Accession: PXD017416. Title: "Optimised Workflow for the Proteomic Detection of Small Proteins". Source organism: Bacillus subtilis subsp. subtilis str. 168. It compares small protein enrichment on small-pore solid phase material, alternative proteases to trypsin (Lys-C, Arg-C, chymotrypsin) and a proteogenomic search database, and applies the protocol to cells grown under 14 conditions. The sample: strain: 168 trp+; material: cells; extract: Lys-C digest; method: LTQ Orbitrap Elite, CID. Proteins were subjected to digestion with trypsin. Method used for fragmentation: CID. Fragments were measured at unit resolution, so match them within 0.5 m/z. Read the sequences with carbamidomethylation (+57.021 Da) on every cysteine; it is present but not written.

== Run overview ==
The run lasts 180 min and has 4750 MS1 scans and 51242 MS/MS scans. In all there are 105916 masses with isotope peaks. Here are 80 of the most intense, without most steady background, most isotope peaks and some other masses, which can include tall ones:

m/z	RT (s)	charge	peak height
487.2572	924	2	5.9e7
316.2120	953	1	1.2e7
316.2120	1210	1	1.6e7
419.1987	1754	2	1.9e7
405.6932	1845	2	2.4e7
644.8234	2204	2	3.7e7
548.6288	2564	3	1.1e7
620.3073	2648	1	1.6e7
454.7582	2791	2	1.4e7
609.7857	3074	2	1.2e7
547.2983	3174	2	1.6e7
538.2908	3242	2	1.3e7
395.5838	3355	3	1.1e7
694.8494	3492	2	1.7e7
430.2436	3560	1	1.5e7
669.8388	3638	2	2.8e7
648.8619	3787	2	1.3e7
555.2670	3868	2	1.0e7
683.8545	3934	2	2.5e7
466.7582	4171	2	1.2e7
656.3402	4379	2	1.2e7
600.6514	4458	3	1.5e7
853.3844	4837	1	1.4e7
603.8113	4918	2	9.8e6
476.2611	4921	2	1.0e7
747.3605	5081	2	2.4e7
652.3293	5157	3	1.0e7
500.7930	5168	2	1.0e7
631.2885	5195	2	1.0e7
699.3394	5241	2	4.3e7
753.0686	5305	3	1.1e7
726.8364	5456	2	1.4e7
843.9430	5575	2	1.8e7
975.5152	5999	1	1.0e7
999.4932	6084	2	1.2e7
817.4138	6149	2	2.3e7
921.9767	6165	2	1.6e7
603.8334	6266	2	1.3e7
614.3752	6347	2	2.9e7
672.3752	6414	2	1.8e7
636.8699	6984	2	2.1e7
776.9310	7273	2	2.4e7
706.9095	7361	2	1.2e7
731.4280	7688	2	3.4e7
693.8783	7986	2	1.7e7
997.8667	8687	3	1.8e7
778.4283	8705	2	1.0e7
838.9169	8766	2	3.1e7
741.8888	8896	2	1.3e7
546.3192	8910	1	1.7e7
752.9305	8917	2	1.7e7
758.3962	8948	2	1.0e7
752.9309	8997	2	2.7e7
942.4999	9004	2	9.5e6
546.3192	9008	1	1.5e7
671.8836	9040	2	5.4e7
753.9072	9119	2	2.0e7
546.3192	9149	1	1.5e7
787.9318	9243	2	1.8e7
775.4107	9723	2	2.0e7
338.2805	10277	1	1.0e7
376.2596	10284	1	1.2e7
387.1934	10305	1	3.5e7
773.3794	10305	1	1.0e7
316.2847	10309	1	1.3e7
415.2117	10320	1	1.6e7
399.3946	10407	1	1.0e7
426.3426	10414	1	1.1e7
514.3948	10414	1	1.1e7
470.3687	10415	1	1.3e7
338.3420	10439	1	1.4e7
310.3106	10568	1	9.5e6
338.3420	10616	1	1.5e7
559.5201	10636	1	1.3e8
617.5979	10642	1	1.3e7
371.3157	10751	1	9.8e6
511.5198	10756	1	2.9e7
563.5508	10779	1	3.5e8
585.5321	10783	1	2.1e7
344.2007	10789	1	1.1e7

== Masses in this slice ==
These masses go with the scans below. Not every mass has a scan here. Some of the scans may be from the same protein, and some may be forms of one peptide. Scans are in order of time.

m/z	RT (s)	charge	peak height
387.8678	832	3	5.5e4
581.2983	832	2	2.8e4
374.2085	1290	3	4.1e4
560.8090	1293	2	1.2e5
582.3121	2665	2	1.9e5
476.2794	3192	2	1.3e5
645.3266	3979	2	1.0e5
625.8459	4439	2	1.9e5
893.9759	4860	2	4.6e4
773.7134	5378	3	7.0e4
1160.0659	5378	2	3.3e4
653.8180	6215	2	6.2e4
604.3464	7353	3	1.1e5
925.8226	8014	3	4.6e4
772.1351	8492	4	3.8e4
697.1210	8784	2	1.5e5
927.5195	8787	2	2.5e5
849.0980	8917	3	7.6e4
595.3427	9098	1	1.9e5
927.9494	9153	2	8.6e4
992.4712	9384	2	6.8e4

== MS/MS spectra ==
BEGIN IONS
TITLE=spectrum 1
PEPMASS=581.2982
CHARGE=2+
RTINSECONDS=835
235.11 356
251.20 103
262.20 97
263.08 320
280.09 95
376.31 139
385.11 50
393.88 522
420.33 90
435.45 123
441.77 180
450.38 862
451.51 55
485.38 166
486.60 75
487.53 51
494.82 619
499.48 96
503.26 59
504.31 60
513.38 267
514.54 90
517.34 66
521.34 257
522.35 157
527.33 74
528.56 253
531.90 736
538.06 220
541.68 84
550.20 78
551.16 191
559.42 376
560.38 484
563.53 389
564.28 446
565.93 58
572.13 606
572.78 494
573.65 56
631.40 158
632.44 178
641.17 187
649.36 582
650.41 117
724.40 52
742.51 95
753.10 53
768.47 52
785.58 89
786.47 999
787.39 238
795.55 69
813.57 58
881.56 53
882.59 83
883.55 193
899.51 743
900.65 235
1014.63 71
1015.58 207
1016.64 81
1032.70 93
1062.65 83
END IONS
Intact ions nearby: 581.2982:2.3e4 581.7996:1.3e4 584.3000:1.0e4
Top candidate: VYLHQTASDK, near certain, 99%
Assignments: 235.11 -> a2 | 262.20 -> y2 | 263.08 -> b2 | 376.31 -> b3 | 393.88 -> y7^2 | 420.33 -> y4 | 450.38 -> y8^2 | 485.38 -> a4 | 503.26 -> y5-18 | 504.31 -> y5-17 | 513.38 -> b4 | 514.54 -> b4+i | 521.34 -> y5 | 531.90 -> y9^2 | 572.13 -> parent-18^2 | 631.40 -> y6-18 | 649.36 -> y6 | 650.41 -> y6+i | 724.40 -> b6-18 | 742.51 -> b6 | 768.47 -> y7-18 | 786.47 -> y7 | 787.39 -> y7+i | 795.55 -> b7-18 | 813.57 -> b7 | 881.56 -> y8-18 | 882.59 -> b8-18 or y8-17 | 883.55 -> b8-17 | 899.51 -> y8 | 900.65 -> y8+i | 1015.58 -> b9 | 1016.64 -> b9+i | 1062.65 -> y9

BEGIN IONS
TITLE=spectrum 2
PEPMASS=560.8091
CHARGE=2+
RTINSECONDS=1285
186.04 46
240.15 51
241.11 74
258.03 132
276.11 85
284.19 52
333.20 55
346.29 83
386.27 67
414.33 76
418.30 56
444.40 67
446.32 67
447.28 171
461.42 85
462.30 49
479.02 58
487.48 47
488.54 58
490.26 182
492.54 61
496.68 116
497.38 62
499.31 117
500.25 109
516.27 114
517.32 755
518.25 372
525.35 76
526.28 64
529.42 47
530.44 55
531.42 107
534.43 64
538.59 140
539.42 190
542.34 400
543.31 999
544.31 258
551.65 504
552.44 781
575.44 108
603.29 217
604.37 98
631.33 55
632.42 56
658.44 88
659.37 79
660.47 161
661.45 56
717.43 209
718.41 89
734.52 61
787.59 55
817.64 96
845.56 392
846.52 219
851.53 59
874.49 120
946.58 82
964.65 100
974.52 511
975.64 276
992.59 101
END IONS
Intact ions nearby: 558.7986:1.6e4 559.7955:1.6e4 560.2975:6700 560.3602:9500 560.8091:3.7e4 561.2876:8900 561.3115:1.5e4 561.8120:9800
Top candidate: RLGYIGGQEK, near certain, 99%
Assignments: 276.11 -> y2 | 386.27 -> y3-18 | 490.26 -> b4 | 518.25 -> y5 | 551.65 -> parent-18^2 | 603.29 -> b5 | 604.37 -> b5+i | 631.33 -> y6 | 632.42 -> a6 | 660.47 -> b6 | 661.45 -> b6+i | 717.43 -> b7 | 718.41 -> b7+i | 845.56 -> b8 | 846.52 -> b8+i | 851.53 -> y8 | 946.58 -> y9-18 or a9 | 964.65 -> y9 | 974.52 -> b9 | 975.64 -> b9+i

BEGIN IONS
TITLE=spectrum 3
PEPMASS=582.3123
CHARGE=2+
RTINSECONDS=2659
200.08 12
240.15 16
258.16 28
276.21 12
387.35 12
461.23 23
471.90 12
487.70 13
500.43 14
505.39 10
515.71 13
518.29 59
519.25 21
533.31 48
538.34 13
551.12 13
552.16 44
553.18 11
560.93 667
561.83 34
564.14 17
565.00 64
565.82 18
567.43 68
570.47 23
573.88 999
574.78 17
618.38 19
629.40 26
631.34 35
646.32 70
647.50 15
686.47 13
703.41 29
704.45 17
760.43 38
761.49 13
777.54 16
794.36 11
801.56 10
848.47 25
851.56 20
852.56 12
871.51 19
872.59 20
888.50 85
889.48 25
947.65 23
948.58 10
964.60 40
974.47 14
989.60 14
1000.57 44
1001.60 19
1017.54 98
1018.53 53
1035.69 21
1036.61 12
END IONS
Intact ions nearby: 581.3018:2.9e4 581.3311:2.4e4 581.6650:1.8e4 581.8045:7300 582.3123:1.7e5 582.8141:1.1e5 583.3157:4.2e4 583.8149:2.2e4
Compared with scan 2, this peptide measures about 43.01 Da heavier. The peaks in common include scan 2's y5, y6, y8 and y9. Moved by the same mass: that scan's b4 to 533.31, b5 to 646.32, b6 to 703.41, b7 to 760.43, b8 to 888.50.
Top candidate: (+43.01)-RLGYIGGQEK, very likely, 85%
Assignments: 258.16 -> y2-18 | 461.23 -> y4 | 518.29 -> y5 | 519.25 -> y5+i | 533.31 -> b4 | 629.40 -> b5-17 | 631.34 -> y6 | 646.32 -> b5 | 647.50 -> b5+i | 703.41 -> b6 | 704.45 -> b6+i | 760.43 -> b7 | 761.49 -> b7+i | 851.56 -> y8 | 852.56 -> y8+i | 888.50 -> b8 | 889.48 -> b8+i | 964.60 -> y9 | 1000.57 -> b9-17 | 1001.60 -> b9-17+i | 1017.54 -> b9 | 1018.53 -> b9+i

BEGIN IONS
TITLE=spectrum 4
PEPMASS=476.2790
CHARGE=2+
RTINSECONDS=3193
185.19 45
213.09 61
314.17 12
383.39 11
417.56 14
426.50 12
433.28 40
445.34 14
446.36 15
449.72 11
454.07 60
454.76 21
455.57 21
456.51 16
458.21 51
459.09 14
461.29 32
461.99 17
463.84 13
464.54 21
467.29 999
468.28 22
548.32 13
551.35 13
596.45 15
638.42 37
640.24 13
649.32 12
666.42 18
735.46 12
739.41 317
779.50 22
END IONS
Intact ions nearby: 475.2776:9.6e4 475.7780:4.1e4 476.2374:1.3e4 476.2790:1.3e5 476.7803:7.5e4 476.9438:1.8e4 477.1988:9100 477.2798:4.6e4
Top candidate: VLTSFTGVK, near certain, 99%
Assignments: 185.19 -> a2 | 213.09 -> b2 | 467.29 -> parent-18^2 | 638.42 -> y6 | 739.41 -> y7

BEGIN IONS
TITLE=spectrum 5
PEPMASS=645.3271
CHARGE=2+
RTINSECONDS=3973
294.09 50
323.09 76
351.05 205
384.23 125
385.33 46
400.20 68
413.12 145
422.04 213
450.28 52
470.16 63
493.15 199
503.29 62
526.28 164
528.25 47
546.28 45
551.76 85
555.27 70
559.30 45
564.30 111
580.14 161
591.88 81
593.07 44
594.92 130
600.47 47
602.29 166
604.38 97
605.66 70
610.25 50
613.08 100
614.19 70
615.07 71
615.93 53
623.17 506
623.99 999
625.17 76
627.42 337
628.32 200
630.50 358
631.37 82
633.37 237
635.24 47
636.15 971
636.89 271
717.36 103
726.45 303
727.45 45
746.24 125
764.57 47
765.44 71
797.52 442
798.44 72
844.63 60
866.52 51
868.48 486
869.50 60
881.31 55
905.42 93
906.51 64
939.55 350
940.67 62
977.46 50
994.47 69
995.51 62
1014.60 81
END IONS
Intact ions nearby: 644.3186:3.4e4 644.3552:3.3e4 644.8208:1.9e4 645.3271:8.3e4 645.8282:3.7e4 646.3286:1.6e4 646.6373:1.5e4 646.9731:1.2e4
Top candidate: (+43.01)-SGYAAASILHEK, likely, 80%
Assignments: 323.09 -> a3 | 351.05 -> b3 | 413.12 -> y3 | 422.04 -> b4 | 493.15 -> b5 | 526.28 -> y4 | 546.28 -> b6-18 | 551.76 -> y10^2 | 564.30 -> b6 | 633.37 -> b7-18 | 636.15 -> parent-18^2 | 726.45 -> y6 | 727.45 -> y6+i | 746.24 -> b8-18 | 797.52 -> y7 | 798.44 -> y7+i | 868.48 -> y8 | 869.50 -> y8+i | 939.55 -> y9 | 940.67 -> y9+i | 1014.60 -> b10

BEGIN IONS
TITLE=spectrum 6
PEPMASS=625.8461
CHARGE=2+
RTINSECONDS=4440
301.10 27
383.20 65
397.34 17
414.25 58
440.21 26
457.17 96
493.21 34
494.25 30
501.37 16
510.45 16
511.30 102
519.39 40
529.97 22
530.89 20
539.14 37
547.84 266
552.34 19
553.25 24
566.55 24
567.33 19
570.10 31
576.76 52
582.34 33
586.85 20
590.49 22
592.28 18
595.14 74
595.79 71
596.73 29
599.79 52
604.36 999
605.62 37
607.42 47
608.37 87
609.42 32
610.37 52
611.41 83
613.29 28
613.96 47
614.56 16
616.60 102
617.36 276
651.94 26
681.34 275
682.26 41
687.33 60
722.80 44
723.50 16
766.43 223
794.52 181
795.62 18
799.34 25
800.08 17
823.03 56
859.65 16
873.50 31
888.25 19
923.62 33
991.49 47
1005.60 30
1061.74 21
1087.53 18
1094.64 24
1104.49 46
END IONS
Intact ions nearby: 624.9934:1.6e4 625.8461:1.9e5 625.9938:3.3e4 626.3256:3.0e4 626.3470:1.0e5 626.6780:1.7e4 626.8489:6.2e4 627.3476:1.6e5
Top candidate: (+43.01)-LGNELGIQHVK, very likely, 85%
Assignments: 383.20 -> y3 | 440.21 -> b4-17 | 457.17 -> b4 | 493.21 -> y4-18 | 511.30 -> y4 | 519.39 -> y9^2 | 547.84 -> y10^2 | 553.25 -> b5-17 | 607.42 -> y5-17 | 616.60 -> parent-18^2 | 681.34 -> y6 | 682.26 -> y6+i | 794.52 -> y7 | 795.62 -> y7+i | 923.62 -> y8 | 1005.60 -> b9 | 1087.53 -> b10-17 | 1094.64 -> y10 | 1104.49 -> b10

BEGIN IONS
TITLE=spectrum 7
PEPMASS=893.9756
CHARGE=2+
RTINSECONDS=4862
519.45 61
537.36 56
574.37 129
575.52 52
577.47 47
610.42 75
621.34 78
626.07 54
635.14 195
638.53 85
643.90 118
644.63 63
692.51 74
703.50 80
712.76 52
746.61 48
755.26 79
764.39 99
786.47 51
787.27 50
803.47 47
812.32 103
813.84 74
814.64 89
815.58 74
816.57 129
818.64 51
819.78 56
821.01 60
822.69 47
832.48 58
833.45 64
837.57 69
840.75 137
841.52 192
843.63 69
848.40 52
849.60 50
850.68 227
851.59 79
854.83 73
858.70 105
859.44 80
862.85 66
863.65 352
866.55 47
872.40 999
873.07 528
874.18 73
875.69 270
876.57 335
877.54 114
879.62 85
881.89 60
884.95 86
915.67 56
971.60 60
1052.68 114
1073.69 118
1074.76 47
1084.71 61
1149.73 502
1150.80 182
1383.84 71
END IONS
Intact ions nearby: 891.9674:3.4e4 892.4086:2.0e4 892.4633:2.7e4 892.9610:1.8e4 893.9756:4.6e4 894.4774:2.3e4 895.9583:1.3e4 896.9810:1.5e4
Top candidate: (+43.01)-ATVADHPHVLEGIGSLK, likely, 65%
Assignments: 574.37 -> y6 | 610.42 -> a6 | 635.14 -> y12-18^2 | 638.53 -> b6 | 643.90 -> y12^2 | 703.50 -> y7 | 786.47 -> y15^2 | 816.57 -> y8 | 872.40 -> b8 | 884.95 -> parent-18^2 | 915.67 -> y9 | 971.60 -> b9 | 1052.68 -> y10 | 1084.71 -> b10 | 1149.73 -> y11 | 1150.80 -> y11+i

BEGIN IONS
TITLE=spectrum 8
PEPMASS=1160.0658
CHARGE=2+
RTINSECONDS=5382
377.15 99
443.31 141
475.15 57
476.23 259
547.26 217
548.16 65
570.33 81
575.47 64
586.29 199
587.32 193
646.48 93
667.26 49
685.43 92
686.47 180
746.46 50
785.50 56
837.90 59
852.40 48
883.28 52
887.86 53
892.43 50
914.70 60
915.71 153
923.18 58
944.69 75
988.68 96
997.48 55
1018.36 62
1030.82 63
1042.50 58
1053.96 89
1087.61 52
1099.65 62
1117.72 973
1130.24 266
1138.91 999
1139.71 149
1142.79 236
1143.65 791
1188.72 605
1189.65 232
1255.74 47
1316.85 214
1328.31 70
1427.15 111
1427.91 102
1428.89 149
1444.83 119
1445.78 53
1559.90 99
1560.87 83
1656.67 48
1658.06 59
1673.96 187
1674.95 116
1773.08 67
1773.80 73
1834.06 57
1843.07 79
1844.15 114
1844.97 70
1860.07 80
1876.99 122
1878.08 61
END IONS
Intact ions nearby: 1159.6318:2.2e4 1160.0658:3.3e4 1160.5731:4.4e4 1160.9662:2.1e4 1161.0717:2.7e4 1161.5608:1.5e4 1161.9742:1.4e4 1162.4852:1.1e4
Top candidate: (+43.01)-GIYVAVNDQKPFEENEPAQK, very likely, 85%
Assignments: 377.15 -> b3 | 443.31 -> y4 | 476.23 -> b4 | 547.26 -> b5 | 548.16 -> b5+i | 646.48 -> b6 | 686.47 -> y6 | 944.69 -> y8 | 1053.96 -> y18^2 | 1188.72 -> y10 | 1189.65 -> y10+i | 1316.85 -> y11 | 1444.83 -> y12 | 1445.78 -> y12+i | 1559.90 -> y13 | 1560.87 -> y13+i | 1673.96 -> y14 | 1674.95 -> y14+i | 1773.08 -> y15 | 1844.15 -> y16 | 1844.97 -> y16+i | 1860.07 -> b16-17 | 1876.99 -> b16 | 1878.08 -> b16+i

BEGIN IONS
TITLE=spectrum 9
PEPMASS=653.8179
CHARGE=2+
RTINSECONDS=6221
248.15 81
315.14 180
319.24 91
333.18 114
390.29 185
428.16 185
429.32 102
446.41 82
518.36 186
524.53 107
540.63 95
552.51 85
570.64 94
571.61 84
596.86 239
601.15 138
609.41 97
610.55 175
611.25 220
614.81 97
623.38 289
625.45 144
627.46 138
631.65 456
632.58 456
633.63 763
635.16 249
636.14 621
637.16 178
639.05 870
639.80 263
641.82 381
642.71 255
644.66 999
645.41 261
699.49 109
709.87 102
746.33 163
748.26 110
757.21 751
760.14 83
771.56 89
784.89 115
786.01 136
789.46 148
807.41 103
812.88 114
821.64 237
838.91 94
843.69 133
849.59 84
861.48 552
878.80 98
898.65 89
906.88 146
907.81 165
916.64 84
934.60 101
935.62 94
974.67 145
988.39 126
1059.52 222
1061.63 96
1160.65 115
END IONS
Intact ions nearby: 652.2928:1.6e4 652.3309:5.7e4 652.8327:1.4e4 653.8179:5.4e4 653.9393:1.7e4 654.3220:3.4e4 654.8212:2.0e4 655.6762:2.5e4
Top candidate: (+43.01)-AMSLDDLQAATK, very likely, 85%
Assignments: 248.15 -> y2 | 315.14 -> b3-18 | 319.24 -> y3 | 333.18 -> b3 | 390.29 -> y4 | 428.16 -> b4-18 | 518.36 -> y5 | 596.86 -> y11^2 | 631.65 -> y6 | 644.66 -> parent-18^2 | 746.33 -> y7 | 789.46 -> b7 | 861.48 -> y8 | 974.67 -> y9 | 988.39 -> b9 | 1059.52 -> b10 | 1061.63 -> y10 | 1160.65 -> b11

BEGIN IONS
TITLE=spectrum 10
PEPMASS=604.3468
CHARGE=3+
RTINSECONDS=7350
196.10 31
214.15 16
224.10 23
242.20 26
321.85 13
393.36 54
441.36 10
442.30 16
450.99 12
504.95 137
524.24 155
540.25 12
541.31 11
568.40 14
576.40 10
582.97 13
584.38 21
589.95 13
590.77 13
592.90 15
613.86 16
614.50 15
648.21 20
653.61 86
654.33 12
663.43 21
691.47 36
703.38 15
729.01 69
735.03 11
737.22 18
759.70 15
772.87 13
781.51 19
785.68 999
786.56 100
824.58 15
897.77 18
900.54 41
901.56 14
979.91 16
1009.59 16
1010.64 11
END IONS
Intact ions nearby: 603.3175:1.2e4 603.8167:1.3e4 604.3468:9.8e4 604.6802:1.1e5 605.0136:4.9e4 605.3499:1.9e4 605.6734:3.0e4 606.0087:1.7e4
Top candidate: QLPFVRGLDPLWIEK, very likely, 90%
Assignments: 224.10 -> b2-18 | 242.20 -> b2 | 393.36 -> y6^2 | 504.95 -> b9-18^2 | 524.24 -> y13^3 | 663.43 -> y11^2 | 785.68 -> y13^2 or y6 | 900.54 -> y7 | 901.56 -> y7+i

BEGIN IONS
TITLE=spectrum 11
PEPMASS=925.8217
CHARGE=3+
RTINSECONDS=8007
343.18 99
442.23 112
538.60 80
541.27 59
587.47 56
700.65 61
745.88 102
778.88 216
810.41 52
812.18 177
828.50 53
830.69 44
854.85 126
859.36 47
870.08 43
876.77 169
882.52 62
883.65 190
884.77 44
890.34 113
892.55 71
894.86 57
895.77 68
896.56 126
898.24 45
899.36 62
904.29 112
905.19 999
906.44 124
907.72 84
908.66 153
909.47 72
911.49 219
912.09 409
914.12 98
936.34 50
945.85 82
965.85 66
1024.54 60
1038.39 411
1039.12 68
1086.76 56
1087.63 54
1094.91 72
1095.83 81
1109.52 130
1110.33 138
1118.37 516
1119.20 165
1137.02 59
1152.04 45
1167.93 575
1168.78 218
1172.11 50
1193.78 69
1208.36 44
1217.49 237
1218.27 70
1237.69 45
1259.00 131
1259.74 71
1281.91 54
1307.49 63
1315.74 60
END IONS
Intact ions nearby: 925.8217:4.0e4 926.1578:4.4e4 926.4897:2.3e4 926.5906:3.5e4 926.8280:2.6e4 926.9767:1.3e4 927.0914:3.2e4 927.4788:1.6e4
Top candidate: (+43.01)-GIEVVCGEHPVSLFDQHQITILIK, likely, 80%
Assignments: 343.18 -> b3 | 442.23 -> b4 | 541.27 -> b5 | 587.47 -> y5 | 700.65 -> y6 | 745.88 -> y19^3 | 778.88 -> y13^2 or y20^3 | 812.18 -> y21^3 | 828.50 -> y7 | 854.85 -> y22^3 | 876.77 -> y15^2 | 1024.54 -> b9 | 1038.39 -> y18^2 or b18^2 | 1118.37 -> y19^2 | 1167.93 -> y20^2 | 1217.49 -> y21^2 | 1259.00 -> b22^2 | 1281.91 -> y22^2 | 1307.49 -> b12

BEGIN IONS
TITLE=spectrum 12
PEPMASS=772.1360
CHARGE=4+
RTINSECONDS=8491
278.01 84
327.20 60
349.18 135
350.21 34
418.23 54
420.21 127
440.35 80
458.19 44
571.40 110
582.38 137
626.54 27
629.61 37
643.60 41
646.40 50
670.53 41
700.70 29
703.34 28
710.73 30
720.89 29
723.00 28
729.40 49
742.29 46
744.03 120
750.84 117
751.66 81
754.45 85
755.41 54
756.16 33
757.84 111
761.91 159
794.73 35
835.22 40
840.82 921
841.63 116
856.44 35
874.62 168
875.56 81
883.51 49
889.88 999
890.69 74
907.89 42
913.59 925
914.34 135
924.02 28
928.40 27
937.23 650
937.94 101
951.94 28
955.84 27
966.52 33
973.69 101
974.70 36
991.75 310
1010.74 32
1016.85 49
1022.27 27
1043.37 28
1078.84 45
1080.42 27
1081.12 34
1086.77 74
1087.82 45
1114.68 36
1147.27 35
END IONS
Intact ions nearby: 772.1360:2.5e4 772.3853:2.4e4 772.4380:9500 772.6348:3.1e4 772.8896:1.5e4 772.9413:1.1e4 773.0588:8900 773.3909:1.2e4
Top candidate: (+43.01)-AYAAFPEFDLVRWHELSTDVLPHGGSK, toss-up, 40%
Assignments: 278.01 -> b2 | 349.18 -> b3 | 350.21 -> b3+i | 420.21 -> b4 | 582.38 -> y6 | 646.40 -> b6-18 | 670.53 -> y13^2 | 840.82 -> y22^3 | 889.88 -> y23^3 | 913.59 -> b23^3 or y24^3 | 937.23 -> y25^3 | 1010.74 -> y10

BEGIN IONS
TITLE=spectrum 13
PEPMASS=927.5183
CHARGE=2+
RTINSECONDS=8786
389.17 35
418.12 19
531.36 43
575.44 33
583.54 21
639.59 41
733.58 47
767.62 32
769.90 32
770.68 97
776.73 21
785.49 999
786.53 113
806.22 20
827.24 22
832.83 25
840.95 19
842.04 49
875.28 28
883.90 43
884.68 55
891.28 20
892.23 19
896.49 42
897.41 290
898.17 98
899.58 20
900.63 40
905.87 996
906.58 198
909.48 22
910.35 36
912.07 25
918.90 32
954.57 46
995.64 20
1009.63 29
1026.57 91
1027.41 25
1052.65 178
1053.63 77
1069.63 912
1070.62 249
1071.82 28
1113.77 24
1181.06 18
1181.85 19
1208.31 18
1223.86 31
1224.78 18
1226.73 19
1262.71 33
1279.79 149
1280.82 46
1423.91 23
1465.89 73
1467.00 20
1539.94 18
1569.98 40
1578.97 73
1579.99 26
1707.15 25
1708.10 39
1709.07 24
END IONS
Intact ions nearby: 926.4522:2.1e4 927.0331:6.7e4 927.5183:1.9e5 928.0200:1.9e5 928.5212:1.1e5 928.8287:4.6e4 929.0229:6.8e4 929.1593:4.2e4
Top candidate: (+43.01)-QLPFVRGLDPLWIEK, very likely, 90%
Assignments: 389.17 -> y3 | 575.44 -> y4 | 785.49 -> y6 | 786.53 -> y6+i | 842.04 -> y14^2 | 900.63 -> y7 | 954.57 -> b8 | 995.64 -> y8-18 | 1052.65 -> b9-17 or y9-18 | 1069.63 -> b9 | 1070.62 -> y9 | 1071.82 -> y9+i | 1226.73 -> y10 | 1262.71 -> b11-17 | 1279.79 -> b11 | 1280.82 -> b11+i | 1465.89 -> b12 | 1467.00 -> b12+i | 1569.98 -> y13 | 1578.97 -> b13 | 1579.99 -> b13+i | 1708.10 -> b14 | 1709.07 -> b14+i

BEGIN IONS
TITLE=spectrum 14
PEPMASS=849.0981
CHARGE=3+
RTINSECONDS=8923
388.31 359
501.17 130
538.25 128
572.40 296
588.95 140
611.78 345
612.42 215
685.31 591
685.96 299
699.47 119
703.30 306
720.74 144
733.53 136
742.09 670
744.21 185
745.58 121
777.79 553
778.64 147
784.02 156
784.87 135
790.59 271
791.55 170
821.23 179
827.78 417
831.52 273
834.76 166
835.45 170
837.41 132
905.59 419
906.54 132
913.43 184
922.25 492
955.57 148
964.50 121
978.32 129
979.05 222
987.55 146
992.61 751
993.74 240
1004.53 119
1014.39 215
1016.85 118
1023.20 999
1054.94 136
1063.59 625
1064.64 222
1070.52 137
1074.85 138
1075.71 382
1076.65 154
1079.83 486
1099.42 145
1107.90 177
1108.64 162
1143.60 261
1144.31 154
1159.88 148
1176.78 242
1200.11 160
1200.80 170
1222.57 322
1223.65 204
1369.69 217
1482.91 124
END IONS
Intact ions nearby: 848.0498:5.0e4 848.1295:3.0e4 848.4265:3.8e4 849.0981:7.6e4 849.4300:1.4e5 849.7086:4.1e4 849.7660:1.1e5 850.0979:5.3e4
Top candidate: (+43.01)-AIDQGHLPEAFFIASDSMAIGALK, long shot, 30%
Assignments: 388.31 -> y4 | 501.17 -> y5 | 538.25 -> b10^2 | 572.40 -> y6 | 588.95 -> y12^2 | 611.78 -> b11^2 | 685.31 -> b12^2 | 703.30 -> y7 | 742.09 -> b13^2 | 777.79 -> b14^2 | 790.59 -> y8 | 791.55 -> y8+i | 821.23 -> b15^2 | 905.59 -> y9 | 906.54 -> y9+i | 922.25 -> b17^2 | 987.55 -> b18^2 or b9-17 | 992.61 -> y10 | 993.74 -> y10+i | 1004.53 -> b9 | 1023.20 -> b19^2 | 1063.59 -> y11 | 1064.64 -> y11+i | 1070.52 -> b20-18^2 | 1075.71 -> b10 | 1076.65 -> b10+i | 1079.83 -> b20^2 | 1143.60 -> b22^2 | 1159.88 -> y22^2 | 1176.78 -> y12 | 1200.11 -> b23^2 | 1222.57 -> b11 | 1223.65 -> b11+i | 1369.69 -> b12 | 1482.91 -> b13

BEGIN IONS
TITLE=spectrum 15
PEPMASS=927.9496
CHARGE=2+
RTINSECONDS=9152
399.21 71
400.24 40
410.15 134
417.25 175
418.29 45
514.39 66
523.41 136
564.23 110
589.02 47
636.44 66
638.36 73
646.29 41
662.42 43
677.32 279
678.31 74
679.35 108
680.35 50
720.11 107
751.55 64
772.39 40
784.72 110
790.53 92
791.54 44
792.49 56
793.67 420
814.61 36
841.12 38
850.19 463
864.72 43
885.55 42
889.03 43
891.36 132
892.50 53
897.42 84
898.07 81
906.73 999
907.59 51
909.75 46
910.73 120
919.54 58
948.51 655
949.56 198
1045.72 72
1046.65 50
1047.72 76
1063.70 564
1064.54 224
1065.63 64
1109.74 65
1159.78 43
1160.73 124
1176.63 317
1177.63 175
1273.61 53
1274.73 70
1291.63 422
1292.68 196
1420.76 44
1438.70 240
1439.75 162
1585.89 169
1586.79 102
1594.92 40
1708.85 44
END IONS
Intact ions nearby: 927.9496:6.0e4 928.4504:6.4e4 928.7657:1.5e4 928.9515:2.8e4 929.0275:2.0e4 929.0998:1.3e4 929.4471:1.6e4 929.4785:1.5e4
Top candidate: (+43.01)-LIFFDIDGTIYDHDK, likely, 80%
Assignments: 417.25 -> b3 | 418.29 -> b3+i | 514.39 -> y4 | 523.41 -> y9-18^2 | 564.23 -> b4 | 589.02 -> y10^2 | 646.29 -> y11^2 | 677.32 -> y5 | 678.31 -> y5+i | 679.35 -> b5 | 680.35 -> b5+i | 720.11 -> y12^2 | 772.39 -> y6-18 | 790.53 -> y6 | 791.54 -> y6+i | 792.49 -> b6 | 793.67 -> y13^2 | 850.19 -> y14^2 | 891.36 -> y7 | 892.50 -> y7+i | 948.51 -> y8 | 949.56 -> y8+i | 1063.70 -> y9 | 1064.54 -> y9+i | 1160.73 -> b10-18 | 1176.63 -> y10 | 1177.63 -> y10+i | 1273.61 -> y11-18 | 1274.73 -> y11-17 | 1291.63 -> y11 | 1292.68 -> y11+i | 1420.76 -> y12-18 | 1438.70 -> y12 | 1439.75 -> y12+i | 1585.89 -> y13 | 1586.79 -> y13+i | 1708.85 -> b14

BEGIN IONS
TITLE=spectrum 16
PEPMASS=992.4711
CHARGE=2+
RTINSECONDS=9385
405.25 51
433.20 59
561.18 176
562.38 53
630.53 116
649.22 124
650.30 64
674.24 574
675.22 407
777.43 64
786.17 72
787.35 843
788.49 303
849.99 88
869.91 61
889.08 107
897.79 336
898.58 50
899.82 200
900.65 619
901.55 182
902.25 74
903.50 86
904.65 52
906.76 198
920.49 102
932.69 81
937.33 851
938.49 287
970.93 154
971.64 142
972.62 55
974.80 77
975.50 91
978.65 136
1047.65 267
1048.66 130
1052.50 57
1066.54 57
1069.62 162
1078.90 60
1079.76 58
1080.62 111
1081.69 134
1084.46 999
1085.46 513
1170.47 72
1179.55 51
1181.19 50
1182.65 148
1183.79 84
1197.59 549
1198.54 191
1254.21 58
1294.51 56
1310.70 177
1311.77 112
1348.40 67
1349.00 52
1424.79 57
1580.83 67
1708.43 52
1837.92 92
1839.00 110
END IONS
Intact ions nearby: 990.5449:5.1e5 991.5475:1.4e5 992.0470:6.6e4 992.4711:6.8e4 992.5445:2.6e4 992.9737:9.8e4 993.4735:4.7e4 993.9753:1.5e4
Top candidate: (+43.01)-EIFQLLLFCQDEEEK, very likely, 90%
Assignments: 433.20 -> b3 | 561.18 -> b4 | 649.22 -> y5 | 650.30 -> y5+i | 674.24 -> b5 | 777.43 -> y6 | 787.35 -> b6 | 788.49 -> b6+i | 849.99 -> y13^2 | 900.65 -> b7 | 901.55 -> b7+i | 906.76 -> y14^2 | 920.49 -> y7-17 | 937.33 -> y7 | 938.49 -> y7+i | 1047.65 -> b8 | 1048.66 -> b8+i | 1066.54 -> y8-18 | 1084.46 -> y8 | 1085.46 -> y8+i | 1179.55 -> y9-18 | 1197.59 -> y9 | 1198.54 -> y9+i | 1310.70 -> y10 | 1311.77 -> y10+i | 1837.92 -> b14 | 1839.00 -> b14+i

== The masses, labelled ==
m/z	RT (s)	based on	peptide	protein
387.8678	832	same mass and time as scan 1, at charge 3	VYLHQTASDK	murD
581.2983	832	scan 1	VYLHQTASDK	murD
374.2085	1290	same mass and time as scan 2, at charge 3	RLGYIGGQEK	melR
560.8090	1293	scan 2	RLGYIGGQEK	melR
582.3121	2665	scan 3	(+43.01)-RLGYIGGQEK	melR
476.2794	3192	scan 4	VLTSFTGVK	murD
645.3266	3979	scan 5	(+43.01)-SGYAAASILHEK (uncertain)	murD, if the peptide is right
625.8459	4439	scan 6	(+43.01)-LGNELGIQHVK	murD
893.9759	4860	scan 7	(+43.01)-ATVADHPHVLEGIGSLK (uncertain)	ykrA, if the peptide is right
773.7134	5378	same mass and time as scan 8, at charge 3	(+43.01)-GIYVAVNDQKPFEENEPAQK	murD
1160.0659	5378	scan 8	(+43.01)-GIYVAVNDQKPFEENEPAQK	murD
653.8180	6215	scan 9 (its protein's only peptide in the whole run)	(+43.01)-AMSLDDLQAATK	rodZ (rests on one peptide)
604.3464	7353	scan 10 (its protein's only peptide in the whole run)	QLPFVRGLDPLWIEK	ctaD (rests on one peptide)
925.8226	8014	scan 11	(+43.01)-GIEVVCGEHPVSLFDQHQITILIK (uncertain)	murD, if the peptide is right
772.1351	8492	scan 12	(+43.01)-AYAAFPEFDLVRWHELSTDVLPHGGSK (only a guess)	ykrA, if the peptide is right
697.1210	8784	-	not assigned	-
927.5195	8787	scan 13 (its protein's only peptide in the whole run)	(+43.01)-QLPFVRGLDPLWIEK	ctaD (rests on one peptide)
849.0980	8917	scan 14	(+43.01)-AIDQGHLPEAFFIASDSMAIGALK (only a guess)	melR, if the peptide is right
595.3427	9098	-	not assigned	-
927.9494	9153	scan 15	(+43.01)-LIFFDIDGTIYDHDK (uncertain)	ykrA, if the peptide is right
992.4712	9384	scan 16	(+43.01)-EIFQLLLFCQDEEEK	ykrA

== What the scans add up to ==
- Scans 1, 4, 6 and 8: 4 peptides of UDP-N-acetylmuramoylalanine--D-glutamate ligase (murD, Q03522). These scans cover residues 32-51, 211-220, 305-313 and 389-399 of its 451 residues. Scans 5 and 11 may belong here too.